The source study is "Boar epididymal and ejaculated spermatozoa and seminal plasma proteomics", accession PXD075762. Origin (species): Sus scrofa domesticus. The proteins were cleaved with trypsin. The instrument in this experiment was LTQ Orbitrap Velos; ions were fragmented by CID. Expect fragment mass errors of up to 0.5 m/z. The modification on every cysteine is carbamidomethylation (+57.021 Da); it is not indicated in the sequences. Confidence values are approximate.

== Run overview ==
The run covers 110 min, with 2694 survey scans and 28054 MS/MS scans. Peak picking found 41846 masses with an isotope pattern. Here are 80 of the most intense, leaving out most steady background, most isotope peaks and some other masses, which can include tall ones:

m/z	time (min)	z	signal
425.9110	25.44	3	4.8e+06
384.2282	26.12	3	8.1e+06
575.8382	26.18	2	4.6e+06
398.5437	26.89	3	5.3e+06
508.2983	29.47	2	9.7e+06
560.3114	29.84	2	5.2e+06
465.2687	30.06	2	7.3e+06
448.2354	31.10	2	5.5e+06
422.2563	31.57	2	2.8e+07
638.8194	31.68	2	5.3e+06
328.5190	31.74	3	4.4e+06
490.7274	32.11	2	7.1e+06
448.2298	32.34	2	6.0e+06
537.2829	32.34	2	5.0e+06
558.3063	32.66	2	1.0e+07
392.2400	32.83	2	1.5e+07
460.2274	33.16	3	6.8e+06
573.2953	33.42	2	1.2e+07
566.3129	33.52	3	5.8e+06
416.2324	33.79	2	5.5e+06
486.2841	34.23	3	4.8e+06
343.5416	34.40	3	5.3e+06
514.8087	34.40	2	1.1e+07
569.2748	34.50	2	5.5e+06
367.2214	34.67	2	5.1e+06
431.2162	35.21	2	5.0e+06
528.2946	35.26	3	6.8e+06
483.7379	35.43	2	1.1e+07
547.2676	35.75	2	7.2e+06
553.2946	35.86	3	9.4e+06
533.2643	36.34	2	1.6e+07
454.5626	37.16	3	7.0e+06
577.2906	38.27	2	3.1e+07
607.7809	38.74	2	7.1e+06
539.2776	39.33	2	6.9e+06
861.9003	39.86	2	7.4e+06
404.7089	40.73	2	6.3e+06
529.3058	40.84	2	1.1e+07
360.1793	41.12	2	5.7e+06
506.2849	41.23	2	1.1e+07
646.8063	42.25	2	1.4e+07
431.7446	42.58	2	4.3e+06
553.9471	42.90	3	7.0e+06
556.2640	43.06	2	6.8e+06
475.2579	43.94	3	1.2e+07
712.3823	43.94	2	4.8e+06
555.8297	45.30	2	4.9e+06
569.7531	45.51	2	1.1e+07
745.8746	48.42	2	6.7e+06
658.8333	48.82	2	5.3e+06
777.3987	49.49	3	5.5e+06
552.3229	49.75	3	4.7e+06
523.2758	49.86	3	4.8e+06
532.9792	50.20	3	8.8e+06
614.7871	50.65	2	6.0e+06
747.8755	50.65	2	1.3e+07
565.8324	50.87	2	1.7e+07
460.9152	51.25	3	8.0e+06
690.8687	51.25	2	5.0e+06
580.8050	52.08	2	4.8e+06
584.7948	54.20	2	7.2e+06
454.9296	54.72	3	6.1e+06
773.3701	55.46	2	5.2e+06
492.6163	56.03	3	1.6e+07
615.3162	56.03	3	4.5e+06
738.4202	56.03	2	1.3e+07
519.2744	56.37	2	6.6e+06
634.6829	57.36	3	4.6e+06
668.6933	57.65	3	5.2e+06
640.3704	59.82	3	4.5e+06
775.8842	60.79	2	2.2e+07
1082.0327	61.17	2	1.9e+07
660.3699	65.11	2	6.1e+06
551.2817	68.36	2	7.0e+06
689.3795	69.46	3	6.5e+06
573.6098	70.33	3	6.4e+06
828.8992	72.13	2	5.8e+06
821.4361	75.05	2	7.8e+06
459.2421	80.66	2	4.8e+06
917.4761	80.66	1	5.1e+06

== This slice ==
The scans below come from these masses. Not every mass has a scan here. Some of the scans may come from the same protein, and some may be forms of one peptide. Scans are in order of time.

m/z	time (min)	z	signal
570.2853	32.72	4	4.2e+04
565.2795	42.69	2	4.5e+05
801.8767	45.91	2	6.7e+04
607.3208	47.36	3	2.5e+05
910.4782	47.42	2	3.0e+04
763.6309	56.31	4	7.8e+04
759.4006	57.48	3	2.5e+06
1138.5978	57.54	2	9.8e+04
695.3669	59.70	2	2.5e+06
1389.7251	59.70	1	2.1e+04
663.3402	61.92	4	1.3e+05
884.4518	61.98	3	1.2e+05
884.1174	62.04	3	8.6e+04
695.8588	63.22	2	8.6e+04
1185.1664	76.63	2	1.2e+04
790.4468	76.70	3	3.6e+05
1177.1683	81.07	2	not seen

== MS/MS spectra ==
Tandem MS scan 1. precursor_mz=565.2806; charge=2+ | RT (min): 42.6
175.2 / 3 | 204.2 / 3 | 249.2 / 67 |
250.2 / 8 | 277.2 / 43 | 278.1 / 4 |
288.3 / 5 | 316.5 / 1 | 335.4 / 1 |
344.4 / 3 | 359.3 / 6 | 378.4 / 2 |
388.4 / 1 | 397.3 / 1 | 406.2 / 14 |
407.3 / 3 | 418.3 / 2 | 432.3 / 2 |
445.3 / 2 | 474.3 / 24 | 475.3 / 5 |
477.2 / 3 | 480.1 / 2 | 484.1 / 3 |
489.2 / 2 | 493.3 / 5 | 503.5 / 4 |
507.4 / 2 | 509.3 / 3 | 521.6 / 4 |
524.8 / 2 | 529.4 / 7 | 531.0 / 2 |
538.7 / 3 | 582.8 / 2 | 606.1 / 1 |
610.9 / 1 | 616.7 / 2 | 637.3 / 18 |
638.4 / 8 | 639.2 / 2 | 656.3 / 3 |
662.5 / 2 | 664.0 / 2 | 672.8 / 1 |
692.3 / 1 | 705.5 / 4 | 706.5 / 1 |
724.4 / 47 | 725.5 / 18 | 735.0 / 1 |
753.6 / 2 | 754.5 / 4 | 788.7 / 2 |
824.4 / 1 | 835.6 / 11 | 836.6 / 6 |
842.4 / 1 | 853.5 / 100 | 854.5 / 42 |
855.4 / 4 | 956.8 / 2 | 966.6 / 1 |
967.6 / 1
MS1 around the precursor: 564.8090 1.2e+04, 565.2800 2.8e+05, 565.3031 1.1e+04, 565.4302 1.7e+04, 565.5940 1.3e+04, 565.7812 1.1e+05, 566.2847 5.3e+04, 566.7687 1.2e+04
Likeliest peptide: YLESYDAIR 0.99
Source protein: Ubiquitin carboxyl-terminal hydrolase (A0A8D0MT67)
Fragment ions:
  175.2 y1
  249.2 a2
  277.2 b2
  288.3 y2
  359.3 y3
  406.2 b3
  407.3 b3 isotope
  474.3 y4
  493.3 b4
  637.3 y5
  656.3 b5
  724.4 y6
  725.5 y6 isotope
  835.6 y7-H2O
  836.6 y7-H2O isotope
  853.5 y7
  854.5 y7 isotope

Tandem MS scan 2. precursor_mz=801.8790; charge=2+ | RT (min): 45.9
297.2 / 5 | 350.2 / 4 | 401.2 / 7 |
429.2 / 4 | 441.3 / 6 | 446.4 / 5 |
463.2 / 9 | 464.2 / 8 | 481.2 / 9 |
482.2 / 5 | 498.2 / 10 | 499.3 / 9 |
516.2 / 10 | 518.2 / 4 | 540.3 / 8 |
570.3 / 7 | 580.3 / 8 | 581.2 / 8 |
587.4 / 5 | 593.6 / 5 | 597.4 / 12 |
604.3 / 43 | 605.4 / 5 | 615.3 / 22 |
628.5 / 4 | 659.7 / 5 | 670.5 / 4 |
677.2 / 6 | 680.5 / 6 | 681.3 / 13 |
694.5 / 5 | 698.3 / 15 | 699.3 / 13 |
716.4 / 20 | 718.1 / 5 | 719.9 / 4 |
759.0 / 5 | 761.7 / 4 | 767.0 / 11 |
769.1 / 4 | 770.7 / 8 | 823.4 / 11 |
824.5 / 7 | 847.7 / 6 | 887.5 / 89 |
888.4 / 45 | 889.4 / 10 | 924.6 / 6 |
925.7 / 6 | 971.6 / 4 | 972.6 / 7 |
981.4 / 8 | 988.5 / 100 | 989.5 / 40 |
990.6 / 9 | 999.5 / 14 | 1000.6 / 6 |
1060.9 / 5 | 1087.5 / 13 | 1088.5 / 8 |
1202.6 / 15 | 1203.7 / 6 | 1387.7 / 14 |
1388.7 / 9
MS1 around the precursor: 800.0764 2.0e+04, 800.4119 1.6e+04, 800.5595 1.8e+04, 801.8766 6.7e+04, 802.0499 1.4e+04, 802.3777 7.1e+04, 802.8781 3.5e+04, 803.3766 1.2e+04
Likeliest peptide: SQGQDVTPSVYFM(+15.99)K 0.99
Source protein: Ubiquitin carboxyl-terminal hydrolase (A0A8D0MT67)
Fragment ions:
  401.2 b4
  441.3 y3
  498.2 b5-H2O
  516.2 b5
  597.4 b6-H2O
  604.3 y4
  605.4 y4 isotope
  615.3 b6
  694.5 y12++
  698.3 b7-H2O
  716.4 b7
  887.5 y7
  888.4 y7 isotope
  981.4 b10-H2O
  988.5 y8
  989.5 y8 isotope
  999.5 b10
  1000.6 b10 isotope
  1087.5 y9
  1088.5 y9 isotope
  1202.6 y10
  1203.7 y10 isotope
  1387.7 y12
  1388.7 y12 isotope

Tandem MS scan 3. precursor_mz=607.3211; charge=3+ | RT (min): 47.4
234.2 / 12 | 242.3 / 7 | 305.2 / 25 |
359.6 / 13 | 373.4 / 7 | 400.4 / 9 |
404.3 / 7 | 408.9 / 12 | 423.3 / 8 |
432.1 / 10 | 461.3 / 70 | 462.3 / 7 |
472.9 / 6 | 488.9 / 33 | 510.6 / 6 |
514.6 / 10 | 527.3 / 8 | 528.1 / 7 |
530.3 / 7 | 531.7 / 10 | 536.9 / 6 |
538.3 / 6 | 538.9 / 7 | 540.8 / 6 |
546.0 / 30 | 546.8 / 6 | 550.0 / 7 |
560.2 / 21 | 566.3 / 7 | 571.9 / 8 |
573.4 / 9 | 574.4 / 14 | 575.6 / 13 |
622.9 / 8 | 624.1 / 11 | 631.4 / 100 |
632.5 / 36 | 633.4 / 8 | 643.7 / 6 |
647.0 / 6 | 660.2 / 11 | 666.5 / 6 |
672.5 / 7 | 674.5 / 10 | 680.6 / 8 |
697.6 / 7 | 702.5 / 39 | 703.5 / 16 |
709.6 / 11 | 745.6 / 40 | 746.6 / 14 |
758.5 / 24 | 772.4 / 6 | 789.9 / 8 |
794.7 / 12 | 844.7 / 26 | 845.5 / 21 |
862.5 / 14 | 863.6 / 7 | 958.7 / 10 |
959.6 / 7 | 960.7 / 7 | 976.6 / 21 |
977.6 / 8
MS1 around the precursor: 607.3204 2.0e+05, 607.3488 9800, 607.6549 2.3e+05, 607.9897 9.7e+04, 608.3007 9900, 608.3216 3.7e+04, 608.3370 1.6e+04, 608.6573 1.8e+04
Likeliest peptide: FGRVDVAVNCAGIGVASK 0.99
Source protein: 3-hydroxyacyl-CoA dehydrogenase type-2 (HSD17B10, A0A8D1WB63)
Fragment ions:
  234.2 y2
  305.2 y3
  373.4 b7++
  404.3 y4
  432.1 y9++
  461.3 y5
  462.3 y5 isotope
  488.9 y10++
  538.3 y11++
  560.2 b10++
  574.4 y6
  624.1 b12++
  631.4 y7
  632.5 y7 isotope
  674.5 b6
  680.6 b13++
  702.5 y8
  703.5 y8 isotope
  745.6 b7
  746.6 b7 isotope
  758.5 b15++
  844.7 b8
  862.5 y9
  863.6 y9 isotope
  976.6 y10
  977.6 y10 isotope

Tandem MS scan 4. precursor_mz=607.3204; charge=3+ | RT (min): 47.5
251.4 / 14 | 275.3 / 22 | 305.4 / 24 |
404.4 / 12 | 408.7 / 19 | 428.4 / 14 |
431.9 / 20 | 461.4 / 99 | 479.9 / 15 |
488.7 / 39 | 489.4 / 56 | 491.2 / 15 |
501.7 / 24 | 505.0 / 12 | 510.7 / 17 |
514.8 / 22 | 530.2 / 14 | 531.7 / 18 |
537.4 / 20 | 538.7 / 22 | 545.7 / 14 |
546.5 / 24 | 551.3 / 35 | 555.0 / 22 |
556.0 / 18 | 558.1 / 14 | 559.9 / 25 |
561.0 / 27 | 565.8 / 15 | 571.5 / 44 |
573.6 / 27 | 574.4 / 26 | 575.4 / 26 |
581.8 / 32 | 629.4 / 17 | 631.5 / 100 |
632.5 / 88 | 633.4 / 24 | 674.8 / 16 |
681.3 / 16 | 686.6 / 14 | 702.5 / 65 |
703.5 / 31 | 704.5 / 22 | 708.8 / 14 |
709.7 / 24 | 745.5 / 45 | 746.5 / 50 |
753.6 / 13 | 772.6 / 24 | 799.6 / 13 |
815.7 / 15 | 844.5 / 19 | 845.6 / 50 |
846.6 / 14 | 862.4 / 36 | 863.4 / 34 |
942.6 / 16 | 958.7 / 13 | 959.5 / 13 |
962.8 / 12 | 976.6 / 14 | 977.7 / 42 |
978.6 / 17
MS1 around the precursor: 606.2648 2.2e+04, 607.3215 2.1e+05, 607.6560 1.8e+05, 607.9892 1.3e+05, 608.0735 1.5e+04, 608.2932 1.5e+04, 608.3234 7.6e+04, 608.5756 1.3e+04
The same precursor as scan 3 and at about the same time. Recurring here: that scan's y4, y5, y7, y8, y9++, y10, y10++ and y11++.
Likeliest peptide: FGRVDVAVNCAGIGVASK 0.99
Source protein: 3-hydroxyacyl-CoA dehydrogenase type-2 (HSD17B10, A0A8D1WB63)
Fragment ions:
  305.4 y3
  404.4 y4
  431.9 y9++
  461.4 y5
  479.9 b9++ or y10-H2O++
  488.7 y10++
  538.7 y11++
  559.9 b10++
  631.5 y7
  681.3 y14++
  702.5 y8
  703.5 y8 isotope
  745.5 b7
  844.5 b8
  958.7 b9
  976.6 y10

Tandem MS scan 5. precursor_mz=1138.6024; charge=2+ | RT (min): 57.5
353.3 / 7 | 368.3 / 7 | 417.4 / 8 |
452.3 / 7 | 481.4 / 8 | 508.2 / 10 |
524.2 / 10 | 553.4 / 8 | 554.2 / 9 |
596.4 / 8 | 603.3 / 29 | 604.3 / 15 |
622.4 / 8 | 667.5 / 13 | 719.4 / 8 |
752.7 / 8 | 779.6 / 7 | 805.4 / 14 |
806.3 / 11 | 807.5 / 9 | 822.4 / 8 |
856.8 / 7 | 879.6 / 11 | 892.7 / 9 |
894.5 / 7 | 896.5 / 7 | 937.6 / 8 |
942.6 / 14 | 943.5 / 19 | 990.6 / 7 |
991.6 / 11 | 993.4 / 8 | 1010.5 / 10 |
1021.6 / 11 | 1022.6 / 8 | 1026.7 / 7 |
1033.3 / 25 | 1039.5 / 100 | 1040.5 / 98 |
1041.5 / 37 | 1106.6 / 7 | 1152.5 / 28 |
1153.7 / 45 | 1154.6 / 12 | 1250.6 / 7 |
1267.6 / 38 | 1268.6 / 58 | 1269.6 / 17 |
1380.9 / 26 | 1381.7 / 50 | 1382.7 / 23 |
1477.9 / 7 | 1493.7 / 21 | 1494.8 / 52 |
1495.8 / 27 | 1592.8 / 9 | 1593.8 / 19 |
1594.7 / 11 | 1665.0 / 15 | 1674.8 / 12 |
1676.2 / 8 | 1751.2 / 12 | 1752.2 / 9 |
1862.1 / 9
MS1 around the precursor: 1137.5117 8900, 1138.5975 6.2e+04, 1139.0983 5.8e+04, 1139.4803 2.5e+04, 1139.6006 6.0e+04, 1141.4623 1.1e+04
Likeliest peptide: LVGQGASAVLLDLPHSDGEAQAK 0.99
Source protein: 3-hydroxyacyl-CoA dehydrogenase type-2 (HSD17B10, A0A8D1WB63)
Fragment ions:
  417.4 y4
  508.2 b6-H2O
  596.4 b7-NH3
  603.3 y6
  604.3 y6 isotope
  667.5 b8-NH3
  805.4 y8
  879.6 b10-NH3
  896.5 b10
  942.6 y9
  991.6 b11-H2O
  1039.5 y10
  1106.6 b12-H2O
  1152.5 y11
  1250.6 y12-NH3
  1267.6 y12
  1380.9 y13
  1493.7 y14
  1592.8 y15

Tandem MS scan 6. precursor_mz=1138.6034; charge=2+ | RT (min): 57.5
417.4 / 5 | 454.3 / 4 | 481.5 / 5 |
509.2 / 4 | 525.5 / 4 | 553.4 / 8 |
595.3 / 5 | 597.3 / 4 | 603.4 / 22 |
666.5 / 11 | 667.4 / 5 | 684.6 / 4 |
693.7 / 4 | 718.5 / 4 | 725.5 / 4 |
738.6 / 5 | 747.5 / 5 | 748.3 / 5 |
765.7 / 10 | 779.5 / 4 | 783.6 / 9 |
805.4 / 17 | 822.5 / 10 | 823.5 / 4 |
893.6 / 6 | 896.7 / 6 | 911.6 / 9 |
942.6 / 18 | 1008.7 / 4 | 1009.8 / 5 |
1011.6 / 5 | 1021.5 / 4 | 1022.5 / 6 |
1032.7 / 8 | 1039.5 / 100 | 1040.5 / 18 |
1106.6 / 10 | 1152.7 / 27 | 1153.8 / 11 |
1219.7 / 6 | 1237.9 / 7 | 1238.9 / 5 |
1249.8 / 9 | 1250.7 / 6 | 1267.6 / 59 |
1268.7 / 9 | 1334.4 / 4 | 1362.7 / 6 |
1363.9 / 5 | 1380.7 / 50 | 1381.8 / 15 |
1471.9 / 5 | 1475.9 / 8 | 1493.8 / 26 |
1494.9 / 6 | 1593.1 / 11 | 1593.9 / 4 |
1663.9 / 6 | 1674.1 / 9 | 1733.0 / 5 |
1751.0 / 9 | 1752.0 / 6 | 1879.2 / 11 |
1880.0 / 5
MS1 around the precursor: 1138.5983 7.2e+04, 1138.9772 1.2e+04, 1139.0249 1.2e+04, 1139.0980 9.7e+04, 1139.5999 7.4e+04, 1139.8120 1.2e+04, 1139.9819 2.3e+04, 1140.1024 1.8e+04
Same precursor as scan 5 and at about the same time. Shared peaks include that scan's y8, y9, y10, y11, y12, y13, y14 and y15.
Likeliest peptide: LVGQGASAVLLDLPHSDGEAQAK 0.90
Source protein: 3-hydroxyacyl-CoA dehydrogenase type-2 (HSD17B10, A0A8D1WB63)
Fragment ions:
  417.4 y4
  509.2 b6-NH3
  595.3 b7-H2O
  603.4 y6
  666.5 b8-H2O
  684.6 b8
  718.5 y7
  747.5 y14++
  765.7 b9-H2O
  783.6 b9
  805.4 y8
  896.7 b10
  911.6 y18++
  942.6 y9
  1009.8 b11
  1021.5 y10-H2O
  1022.5 y10-NH3
  1032.7 y21++
  1039.5 y10
  1040.5 y10 isotope
  1106.6 b12-H2O
  1152.7 y11
  1153.8 y11 isotope
  1219.7 b13-H2O
  1237.9 b13
  1238.9 b13 isotope
  1249.8 y12-H2O
  1267.6 y12
  1268.7 y12 isotope
  1362.7 y13-H2O
  1380.7 y13
  1381.8 y13 isotope
  1471.9 b15
  1475.9 y14-H2O
  1493.8 y14
  1494.9 y14 isotope
  1593.1 y15
  1593.9 y15 isotope
  1663.9 y16
  1674.1 b17
  1733.0 y17-H2O
  1751.0 y17
  1752.0 y17 isotope
  1879.2 y19
  1880.0 y19 isotope

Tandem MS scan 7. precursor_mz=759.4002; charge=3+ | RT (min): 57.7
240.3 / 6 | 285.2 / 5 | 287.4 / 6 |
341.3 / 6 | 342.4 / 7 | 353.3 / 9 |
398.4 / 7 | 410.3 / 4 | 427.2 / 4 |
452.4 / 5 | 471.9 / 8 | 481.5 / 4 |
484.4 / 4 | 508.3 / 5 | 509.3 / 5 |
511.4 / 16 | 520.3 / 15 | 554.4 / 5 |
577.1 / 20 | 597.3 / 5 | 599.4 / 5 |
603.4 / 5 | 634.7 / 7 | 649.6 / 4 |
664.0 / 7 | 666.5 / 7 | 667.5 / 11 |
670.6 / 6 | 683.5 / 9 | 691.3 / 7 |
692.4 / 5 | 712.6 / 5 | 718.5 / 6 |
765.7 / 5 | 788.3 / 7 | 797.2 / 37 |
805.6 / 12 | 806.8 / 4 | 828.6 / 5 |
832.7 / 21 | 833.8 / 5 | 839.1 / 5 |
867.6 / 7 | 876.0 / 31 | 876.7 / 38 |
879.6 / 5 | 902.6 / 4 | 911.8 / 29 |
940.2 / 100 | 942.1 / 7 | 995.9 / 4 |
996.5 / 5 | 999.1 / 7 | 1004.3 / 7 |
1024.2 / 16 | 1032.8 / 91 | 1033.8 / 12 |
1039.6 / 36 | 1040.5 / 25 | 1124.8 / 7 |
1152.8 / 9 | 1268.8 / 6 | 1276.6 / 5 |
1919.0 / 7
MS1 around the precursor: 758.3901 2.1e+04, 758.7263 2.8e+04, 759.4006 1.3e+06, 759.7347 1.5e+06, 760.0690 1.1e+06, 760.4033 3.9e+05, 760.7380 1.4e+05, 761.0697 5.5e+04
Same neutral mass as scan 5, at another charge and at about the same time. Shared peaks include scan 5's y6, y8, y10 and y11.
Likeliest peptide: LVGQGASAVLLDLPHSDGEAQAK 0.99
Source protein: 3-hydroxyacyl-CoA dehydrogenase type-2 (HSD17B10, A0A8D1WB63)
Fragment ions:
  398.4 b4
  471.9 y9++
  508.3 b6-H2O
  509.3 b6-NH3
  511.4 y10-H2O++
  520.3 y10++
  577.1 y11++
  603.4 y6
  634.7 y12++
  666.5 b8-H2O
  667.5 b8-NH3
  691.3 y13++
  718.5 y7
  797.2 y15++
  805.6 y8
  806.8 y8 isotope
  828.6 b17-H2O++
  832.7 y16++
  876.0 y17++
  879.6 b10-NH3
  902.6 y18-H2O++
  911.8 y18++
  940.2 y19++
  1004.3 y20++
  1032.8 y21++
  1039.6 y10
  1040.5 y10 isotope
  1124.8 b12
  1152.8 y11

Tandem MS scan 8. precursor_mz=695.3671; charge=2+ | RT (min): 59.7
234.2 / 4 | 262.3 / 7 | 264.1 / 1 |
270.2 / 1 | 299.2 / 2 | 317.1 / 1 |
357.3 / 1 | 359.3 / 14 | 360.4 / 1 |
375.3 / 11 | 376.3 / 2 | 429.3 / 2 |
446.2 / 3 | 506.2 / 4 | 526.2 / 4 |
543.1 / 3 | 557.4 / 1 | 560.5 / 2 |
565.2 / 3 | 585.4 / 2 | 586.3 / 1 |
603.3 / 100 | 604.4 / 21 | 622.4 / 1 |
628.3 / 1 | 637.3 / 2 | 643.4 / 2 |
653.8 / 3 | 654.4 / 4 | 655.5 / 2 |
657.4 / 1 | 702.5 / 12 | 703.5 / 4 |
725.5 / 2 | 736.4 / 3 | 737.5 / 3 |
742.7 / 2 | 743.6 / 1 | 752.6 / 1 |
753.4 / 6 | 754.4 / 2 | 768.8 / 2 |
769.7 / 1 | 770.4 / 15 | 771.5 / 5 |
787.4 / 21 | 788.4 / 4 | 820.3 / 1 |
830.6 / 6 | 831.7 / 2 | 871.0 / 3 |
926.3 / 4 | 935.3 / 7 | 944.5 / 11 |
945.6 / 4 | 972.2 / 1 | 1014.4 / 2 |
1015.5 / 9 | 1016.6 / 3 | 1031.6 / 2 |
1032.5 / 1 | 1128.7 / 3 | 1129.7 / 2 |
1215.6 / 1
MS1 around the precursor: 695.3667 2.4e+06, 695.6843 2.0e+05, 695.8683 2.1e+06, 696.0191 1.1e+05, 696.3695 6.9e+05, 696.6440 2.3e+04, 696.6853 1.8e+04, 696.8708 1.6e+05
Likeliest peptide: NFLANQVPFPSR 0.99
Source protein: 3-hydroxyacyl-CoA dehydrogenase type-2 (HSD17B10, A0A8D1WB63)
Fragment ions:
  234.2 a2
  359.3 y3
  360.4 y3 isotope
  375.3 b3
  376.3 b3 isotope
  429.3 b4-NH3
  446.2 b4
  506.2 y4
  603.3 y5
  604.4 y5 isotope
  702.5 y6
  703.5 y6 isotope
  770.4 b7-NH3
  771.5 b7-NH3 isotope
  787.4 b7
  788.4 b7 isotope
  830.6 y7
  831.7 y7 isotope
  944.5 y8
  945.6 y8 isotope
  1015.5 y9
  1016.6 y9 isotope
  1031.6 b9
  1032.5 b9 isotope

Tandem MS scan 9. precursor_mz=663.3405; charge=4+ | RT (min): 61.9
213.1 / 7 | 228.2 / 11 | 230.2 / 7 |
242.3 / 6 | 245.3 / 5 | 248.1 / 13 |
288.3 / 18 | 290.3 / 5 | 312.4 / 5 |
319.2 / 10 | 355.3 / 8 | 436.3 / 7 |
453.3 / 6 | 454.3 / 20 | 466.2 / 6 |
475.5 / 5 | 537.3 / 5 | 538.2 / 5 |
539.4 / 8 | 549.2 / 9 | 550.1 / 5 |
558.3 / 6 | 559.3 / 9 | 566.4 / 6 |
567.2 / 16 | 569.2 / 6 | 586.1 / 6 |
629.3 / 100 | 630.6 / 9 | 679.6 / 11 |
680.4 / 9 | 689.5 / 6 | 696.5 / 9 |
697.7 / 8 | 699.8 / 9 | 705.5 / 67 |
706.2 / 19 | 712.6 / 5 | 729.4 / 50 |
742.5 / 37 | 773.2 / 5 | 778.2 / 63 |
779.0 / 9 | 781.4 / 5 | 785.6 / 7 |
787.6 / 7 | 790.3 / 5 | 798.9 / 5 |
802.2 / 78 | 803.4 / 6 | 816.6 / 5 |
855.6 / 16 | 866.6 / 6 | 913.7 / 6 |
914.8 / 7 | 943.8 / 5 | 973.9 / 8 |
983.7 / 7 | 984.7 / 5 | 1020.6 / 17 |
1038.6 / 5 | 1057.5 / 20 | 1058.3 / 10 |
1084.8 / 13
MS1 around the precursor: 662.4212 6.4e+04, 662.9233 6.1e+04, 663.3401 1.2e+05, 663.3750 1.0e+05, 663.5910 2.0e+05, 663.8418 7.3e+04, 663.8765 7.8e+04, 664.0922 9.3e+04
Likeliest peptide: SCAFAPADVTSEKDVQAALTLAKEK 0.99
Source protein: 3-hydroxyacyl-CoA dehydrogenase type-2 (HSD17B10, A0A8D1WB63)
Fragment ions:
  230.2 b2-H2O
  248.1 b2
  319.2 b3
  466.2 b4
  475.5 y4
  537.3 b5
  689.5 y6
  705.5 b7 or y20+++
  729.4 y21+++
  778.2 y22+++
  785.6 y7-NH3
  866.6 y16++
  973.9 y18++
  1020.6 b10
  1057.5 y20++

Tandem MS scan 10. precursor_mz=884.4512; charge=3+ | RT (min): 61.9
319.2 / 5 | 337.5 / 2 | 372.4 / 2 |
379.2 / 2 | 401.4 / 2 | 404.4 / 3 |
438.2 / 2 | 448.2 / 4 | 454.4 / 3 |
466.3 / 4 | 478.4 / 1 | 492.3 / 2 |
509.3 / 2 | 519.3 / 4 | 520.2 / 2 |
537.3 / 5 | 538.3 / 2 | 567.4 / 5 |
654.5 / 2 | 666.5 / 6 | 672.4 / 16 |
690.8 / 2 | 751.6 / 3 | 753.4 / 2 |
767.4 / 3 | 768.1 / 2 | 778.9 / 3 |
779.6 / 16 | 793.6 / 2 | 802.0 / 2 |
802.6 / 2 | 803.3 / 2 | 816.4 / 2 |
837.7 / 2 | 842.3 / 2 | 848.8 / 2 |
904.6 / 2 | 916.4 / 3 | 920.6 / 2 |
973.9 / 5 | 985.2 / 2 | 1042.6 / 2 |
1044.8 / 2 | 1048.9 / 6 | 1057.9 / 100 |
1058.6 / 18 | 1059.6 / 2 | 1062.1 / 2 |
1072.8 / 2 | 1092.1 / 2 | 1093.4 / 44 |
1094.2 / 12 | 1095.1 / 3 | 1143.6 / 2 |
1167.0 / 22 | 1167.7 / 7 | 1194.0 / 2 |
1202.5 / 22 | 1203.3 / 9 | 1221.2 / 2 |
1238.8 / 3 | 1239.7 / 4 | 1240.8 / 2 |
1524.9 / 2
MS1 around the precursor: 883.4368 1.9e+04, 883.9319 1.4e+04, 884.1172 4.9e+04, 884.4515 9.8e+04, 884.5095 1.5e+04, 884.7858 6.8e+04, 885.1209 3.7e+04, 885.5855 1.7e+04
Likeliest peptide: SCAFAPADVTSEKDVQAALTLAKEK with an M+1 precursor 0.70 / SCAFAPADVTSEKDVQ(+0.98)AALTLAKEK 0.20
Source protein: 3-hydroxyacyl-CoA dehydrogenase type-2 (HSD17B10, A0A8D1WB63)
Fragment ions (top candidate):
  319.2 b3
  404.4 y3
  448.2 b4-H2O
  466.3 b4
  519.3 b5-H2O
  520.2 b5-H2O isotope
  537.3 b5
  538.3 b5 isotope
  672.4 y6-NH3
  802.0 y23+++
  973.9 y18++
  1057.9 y20++
  1093.4 y21++
  1167.0 y22++
  1202.5 y23++

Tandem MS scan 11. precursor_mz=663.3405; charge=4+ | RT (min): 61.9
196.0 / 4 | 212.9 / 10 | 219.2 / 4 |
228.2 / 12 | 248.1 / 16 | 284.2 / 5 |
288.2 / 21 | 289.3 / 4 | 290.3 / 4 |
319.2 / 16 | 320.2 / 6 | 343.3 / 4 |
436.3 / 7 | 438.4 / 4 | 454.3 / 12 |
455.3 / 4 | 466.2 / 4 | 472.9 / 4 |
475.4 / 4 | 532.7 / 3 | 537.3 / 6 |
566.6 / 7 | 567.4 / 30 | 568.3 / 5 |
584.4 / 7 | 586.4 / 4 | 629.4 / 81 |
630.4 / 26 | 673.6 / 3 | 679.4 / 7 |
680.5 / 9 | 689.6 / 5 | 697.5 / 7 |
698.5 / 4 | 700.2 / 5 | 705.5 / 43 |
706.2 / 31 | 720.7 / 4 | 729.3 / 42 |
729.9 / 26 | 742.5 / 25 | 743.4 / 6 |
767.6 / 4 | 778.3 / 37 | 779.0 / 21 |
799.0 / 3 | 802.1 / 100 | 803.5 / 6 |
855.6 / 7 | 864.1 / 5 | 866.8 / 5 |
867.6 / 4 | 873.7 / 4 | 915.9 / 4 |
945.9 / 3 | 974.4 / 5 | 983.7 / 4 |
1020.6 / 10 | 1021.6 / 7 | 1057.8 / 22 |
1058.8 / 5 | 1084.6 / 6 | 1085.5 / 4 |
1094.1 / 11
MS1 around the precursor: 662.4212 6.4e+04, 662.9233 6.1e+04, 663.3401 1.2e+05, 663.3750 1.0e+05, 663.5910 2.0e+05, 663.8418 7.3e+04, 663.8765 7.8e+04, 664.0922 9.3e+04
Same precursor as scan 9 and at about the same time. Recurring here: that scan's b5, b10, y4, y6, y16++, y20++, y21+++ and y22+++.
Likeliest peptide: SCAFAPADVTSEKDVQAALTLAKEK 0.99
Source protein: 3-hydroxyacyl-CoA dehydrogenase type-2 (HSD17B10, A0A8D1WB63)
Fragment ions:
  248.1 b2
  319.2 b3
  466.2 b4
  475.4 y4
  537.3 b5
  689.6 y6
  705.5 b7 or y20+++
  729.3 y21+++
  778.3 y22+++
  802.1 y23+++
  866.8 y16++
  873.7 y8
  1020.6 b10
  1021.6 b10 isotope
  1057.8 y20++

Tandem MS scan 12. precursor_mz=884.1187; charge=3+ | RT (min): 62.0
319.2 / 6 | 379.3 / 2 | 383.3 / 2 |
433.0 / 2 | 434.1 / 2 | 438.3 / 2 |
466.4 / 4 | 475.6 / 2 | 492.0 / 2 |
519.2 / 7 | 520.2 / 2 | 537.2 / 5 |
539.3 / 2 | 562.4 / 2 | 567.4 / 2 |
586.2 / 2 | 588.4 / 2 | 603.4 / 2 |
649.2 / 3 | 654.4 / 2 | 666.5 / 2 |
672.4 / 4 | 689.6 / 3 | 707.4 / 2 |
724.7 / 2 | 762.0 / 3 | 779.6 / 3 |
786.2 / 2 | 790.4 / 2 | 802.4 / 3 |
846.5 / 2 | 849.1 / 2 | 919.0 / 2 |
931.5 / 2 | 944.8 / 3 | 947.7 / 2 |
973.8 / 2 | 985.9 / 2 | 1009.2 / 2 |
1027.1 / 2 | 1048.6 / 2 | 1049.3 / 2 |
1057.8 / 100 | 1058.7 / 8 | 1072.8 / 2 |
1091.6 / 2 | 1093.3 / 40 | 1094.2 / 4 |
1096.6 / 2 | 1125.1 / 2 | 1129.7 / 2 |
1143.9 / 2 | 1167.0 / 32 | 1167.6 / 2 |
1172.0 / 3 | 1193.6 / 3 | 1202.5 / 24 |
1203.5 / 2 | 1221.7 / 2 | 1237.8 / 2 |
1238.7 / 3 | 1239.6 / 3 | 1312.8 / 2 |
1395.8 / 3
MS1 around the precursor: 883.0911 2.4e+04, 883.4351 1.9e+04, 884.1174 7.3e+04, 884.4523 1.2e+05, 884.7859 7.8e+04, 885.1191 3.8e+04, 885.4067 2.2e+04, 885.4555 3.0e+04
Same neutral mass as scan 9, in a different charge state and at about the same time. The peaks in common include that scan's b3, b4, y6 and y20++.
Likeliest peptide: SCAFAPADVTSEKDVQAALTLAKEK 0.99
Source protein: 3-hydroxyacyl-CoA dehydrogenase type-2 (HSD17B10, A0A8D1WB63)
Fragment ions:
  319.2 b3
  466.4 b4
  672.4 y6-NH3
  689.6 y6
  944.8 y9
  1009.2 y19++
  1057.8 y20++
  1072.8 y10
  1093.3 y21++
  1167.0 y22++
  1202.5 y23++

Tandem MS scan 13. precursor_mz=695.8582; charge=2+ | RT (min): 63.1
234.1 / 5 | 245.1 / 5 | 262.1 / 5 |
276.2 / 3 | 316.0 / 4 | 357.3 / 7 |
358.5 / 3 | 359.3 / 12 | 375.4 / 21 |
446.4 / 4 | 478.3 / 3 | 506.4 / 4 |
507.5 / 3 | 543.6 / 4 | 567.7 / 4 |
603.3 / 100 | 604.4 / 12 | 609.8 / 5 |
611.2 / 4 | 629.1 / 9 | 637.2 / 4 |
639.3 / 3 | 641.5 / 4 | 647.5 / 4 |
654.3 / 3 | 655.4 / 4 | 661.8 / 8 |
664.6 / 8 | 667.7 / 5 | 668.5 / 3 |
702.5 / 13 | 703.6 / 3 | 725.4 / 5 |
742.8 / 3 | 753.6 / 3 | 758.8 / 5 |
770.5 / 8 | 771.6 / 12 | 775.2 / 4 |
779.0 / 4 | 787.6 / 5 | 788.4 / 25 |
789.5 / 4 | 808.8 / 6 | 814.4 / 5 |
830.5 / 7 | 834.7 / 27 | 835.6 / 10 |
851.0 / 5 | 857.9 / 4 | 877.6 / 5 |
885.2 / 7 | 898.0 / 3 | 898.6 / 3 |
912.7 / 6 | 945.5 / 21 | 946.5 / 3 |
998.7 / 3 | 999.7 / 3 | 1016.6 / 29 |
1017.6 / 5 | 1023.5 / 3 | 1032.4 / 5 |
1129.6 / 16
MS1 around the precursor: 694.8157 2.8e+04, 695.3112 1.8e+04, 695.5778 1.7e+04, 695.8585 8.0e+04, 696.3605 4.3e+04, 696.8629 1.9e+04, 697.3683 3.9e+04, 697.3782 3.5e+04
Compared with scan 8, the neutral mass is about 0.98 Da heavier. Recurring here: that scan's b3, b4, y3, y4, y5, y6 and y7.
Likeliest peptide: NFLAN(+0.98)QVPFPSR 0.85 / NFLANQ(+0.98)VPFPSR 0.15
Source protein: 3-hydroxyacyl-CoA dehydrogenase type-2 (HSD17B10, A0A8D1WB63)
Fragment ions (top candidate):
  234.1 a2
  357.3 b3-H2O
  359.3 y3
  375.4 b3
  446.4 b4
  506.4 y4
  603.3 y5
  604.4 y5 isotope
  702.5 y6
  703.6 y6 isotope
  788.4 b7
  789.5 b7 isotope
  830.5 y7
  945.5 y8
  946.5 y8 isotope
  1016.6 y9
  1017.6 y9 isotope
  1129.6 y10 or b10

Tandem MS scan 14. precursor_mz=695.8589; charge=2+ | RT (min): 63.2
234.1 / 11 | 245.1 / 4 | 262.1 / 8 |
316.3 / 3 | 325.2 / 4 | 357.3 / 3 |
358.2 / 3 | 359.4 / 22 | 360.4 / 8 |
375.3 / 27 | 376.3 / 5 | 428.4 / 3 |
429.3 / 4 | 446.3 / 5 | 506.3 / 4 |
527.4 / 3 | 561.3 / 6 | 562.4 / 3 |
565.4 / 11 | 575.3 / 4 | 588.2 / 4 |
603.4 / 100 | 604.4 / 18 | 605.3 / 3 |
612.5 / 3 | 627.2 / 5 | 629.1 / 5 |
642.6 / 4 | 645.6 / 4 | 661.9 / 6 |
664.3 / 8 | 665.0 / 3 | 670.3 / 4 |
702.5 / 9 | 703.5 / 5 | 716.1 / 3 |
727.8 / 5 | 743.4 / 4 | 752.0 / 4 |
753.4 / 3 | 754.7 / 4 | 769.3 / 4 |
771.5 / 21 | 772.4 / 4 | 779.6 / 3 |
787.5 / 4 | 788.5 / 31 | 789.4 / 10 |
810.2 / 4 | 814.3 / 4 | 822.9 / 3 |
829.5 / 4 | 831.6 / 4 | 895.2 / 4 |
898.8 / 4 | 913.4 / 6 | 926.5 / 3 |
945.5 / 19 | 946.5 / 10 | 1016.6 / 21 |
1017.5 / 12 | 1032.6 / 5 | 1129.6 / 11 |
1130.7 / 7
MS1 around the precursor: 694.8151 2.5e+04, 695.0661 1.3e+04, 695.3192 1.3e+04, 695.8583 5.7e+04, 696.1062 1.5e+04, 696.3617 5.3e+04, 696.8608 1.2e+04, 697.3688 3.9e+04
Same precursor as scan 13 and at about the same time. Recurring here: scan 13's b4, b7, y3, y4, y5, y6, y8 and y9.
Likeliest peptide: NFLAN(+0.98)QVPFPSR 0.60 / NFLANQ(+0.98)VPFPSR 0.35
Source protein: 3-hydroxyacyl-CoA dehydrogenase type-2 (HSD17B10, A0A8D1WB63)
Fragment ions (top candidate):
  234.1 a2
  262.1 b2 or y2
  357.3 b3-H2O
  359.4 y3
  375.3 b3
  376.3 b3 isotope
  428.4 b4-H2O
  429.3 b4-NH3
  446.3 b4
  506.3 y4
  561.3 b5
  565.4 y10++
  603.4 y5
  604.4 y5 isotope
  702.5 y6
  703.5 y6 isotope
  771.5 b7-NH3
  772.4 b7-NH3 isotope
  788.5 b7
  789.4 b7 isotope
  945.5 y8
  946.5 y8 isotope
  1016.6 y9
  1017.5 y9 isotope
  1032.6 b9
  1129.6 y10 or b10

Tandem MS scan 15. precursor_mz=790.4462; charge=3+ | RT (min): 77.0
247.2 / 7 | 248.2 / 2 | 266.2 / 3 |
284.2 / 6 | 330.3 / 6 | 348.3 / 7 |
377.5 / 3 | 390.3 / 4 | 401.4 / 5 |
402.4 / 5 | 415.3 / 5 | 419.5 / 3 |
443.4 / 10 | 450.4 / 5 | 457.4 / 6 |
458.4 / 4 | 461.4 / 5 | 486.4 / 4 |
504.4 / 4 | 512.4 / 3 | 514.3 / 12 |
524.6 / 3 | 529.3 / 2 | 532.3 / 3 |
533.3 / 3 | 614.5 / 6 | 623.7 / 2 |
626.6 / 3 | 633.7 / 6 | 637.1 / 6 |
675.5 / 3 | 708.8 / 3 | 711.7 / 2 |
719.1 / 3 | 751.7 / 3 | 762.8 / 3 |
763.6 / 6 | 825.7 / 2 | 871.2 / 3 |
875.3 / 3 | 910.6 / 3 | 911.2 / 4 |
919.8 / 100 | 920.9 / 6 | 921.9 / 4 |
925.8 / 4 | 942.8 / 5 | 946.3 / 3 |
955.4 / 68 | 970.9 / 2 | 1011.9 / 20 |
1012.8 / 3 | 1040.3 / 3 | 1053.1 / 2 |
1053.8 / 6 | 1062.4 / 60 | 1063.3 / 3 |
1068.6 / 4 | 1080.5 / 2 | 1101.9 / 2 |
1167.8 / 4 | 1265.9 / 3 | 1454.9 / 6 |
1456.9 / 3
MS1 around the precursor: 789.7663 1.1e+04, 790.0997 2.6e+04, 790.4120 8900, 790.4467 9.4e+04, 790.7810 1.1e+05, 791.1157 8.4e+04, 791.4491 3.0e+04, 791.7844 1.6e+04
Likeliest peptide: VM(+15.99)TIAPGLFGTPLLNTLPDKVR 0.90
Source protein: 3-hydroxyacyl-CoA dehydrogenase type-2 (HSD17B10, A0A8D1WB63)
Fragment ions:
  247.2 b2
  330.3 b3-H2O
  348.3 b3
  402.4 y3
  443.4 b4-H2O
  461.4 b4
  514.3 b5-H2O
  532.3 b5
  614.5 y5
  633.7 y11++
  871.2 y16++
  919.8 y17++
  942.8 y8
  955.4 y18++
  1011.9 y19++
  1062.4 y20++
  1265.9 y11

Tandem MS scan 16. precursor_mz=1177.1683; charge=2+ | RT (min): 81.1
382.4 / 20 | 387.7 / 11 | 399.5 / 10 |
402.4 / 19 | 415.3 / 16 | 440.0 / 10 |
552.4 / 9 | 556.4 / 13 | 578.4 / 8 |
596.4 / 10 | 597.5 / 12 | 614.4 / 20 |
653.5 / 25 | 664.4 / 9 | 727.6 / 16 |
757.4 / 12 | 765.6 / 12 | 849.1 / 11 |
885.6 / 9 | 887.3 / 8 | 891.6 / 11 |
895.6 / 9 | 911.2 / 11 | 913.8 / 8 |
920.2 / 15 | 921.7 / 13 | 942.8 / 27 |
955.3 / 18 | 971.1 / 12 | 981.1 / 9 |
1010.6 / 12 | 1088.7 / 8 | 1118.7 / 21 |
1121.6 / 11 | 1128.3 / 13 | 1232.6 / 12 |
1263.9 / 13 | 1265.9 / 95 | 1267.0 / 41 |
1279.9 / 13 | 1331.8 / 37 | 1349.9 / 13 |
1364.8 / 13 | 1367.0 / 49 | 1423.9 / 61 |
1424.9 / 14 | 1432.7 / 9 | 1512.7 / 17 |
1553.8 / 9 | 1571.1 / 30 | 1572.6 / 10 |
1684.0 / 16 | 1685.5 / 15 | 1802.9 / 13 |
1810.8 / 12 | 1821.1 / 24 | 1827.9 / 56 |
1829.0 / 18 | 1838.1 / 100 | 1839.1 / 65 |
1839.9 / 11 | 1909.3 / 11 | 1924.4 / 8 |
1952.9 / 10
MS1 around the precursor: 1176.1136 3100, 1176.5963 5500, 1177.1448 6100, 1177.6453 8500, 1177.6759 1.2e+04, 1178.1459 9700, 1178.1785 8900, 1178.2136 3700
Compared with scan 15, the neutral mass is about 15.99 Da lighter. The peaks in common include that scan's y3, y5, y8, y11 and y18++.
Likeliest peptide: VMTIAPGLFGTPLLNTLPDKVR 0.99
Source protein: 3-hydroxyacyl-CoA dehydrogenase type-2 (HSD17B10, A0A8D1WB63)
Fragment ions:
  402.4 y3
  596.4 y5-H2O or b6-NH3
  597.5 y5-NH3
  614.4 y5
  727.6 y6
  765.6 b8-H2O
  942.8 y8
  955.3 y18++
  1088.7 b11
  1265.9 y11
  1267.0 y11 isotope
  1349.9 y12-NH3
  1367.0 y12
  1423.9 y13
  1424.9 y13 isotope
  1571.1 y14
  1684.0 y15
  1821.1 y17-NH3
  1838.1 y17
  1839.1 y17 isotope
  1909.3 y18

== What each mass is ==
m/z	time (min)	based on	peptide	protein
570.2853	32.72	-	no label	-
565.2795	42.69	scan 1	YLESYDAIR	Ubiquitin carboxyl-terminal hydrolase (A0A8D0MT67)
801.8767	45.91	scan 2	SQGQDVTPSVYFM(+15.99)K	Ubiquitin carboxyl-terminal hydrolase (A0A8D0MT67)
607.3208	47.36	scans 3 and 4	FGRVDVAVNCAGIGVASK	HSD17B10
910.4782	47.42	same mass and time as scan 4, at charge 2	FGRVDVAVNCAGIGVASK	HSD17B10
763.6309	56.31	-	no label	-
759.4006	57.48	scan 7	LVGQGASAVLLDLPHSDGEAQAK	HSD17B10
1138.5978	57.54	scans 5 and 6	LVGQGASAVLLDLPHSDGEAQAK	HSD17B10
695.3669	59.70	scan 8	NFLANQVPFPSR	HSD17B10
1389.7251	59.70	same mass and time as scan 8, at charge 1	NFLANQVPFPSR	HSD17B10
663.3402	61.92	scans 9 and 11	SCAFAPADVTSEKDVQAALTLAKEK	HSD17B10
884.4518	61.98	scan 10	SCAFAPADVTSEKDVQAALTLAKEK with an M+1 precursor (uncertain)	HSD17B10
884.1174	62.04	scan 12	SCAFAPADVTSEKDVQAALTLAKEK	HSD17B10
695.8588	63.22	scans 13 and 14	NFLAN(+0.98)QVPFPSR (site uncertain)	HSD17B10
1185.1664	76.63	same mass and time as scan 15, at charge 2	VM(+15.99)TIAPGLFGTPLLNTLPDKVR	HSD17B10
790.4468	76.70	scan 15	VM(+15.99)TIAPGLFGTPLLNTLPDKVR	HSD17B10
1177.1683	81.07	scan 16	VMTIAPGLFGTPLLNTLPDKVR	HSD17B10

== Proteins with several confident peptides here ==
- Scans 1 and 2: 2 peptides of Ubiquitin carboxyl-terminal hydrolase (A0A8D0MT67). These scans cover residues 75-88 and 137-145 of its 214 residues.
- Scans 3, 4, 5, 6, 7, 8, 9, 10, 11, 12, 13, 14, 15 and 16: 5 peptides of 3-hydroxyacyl-CoA dehydrogenase type-2 (HSD17B10, A0A8D1WB63). These scans cover residues 62-84, 89-131 and 225-258 of its 293 residues.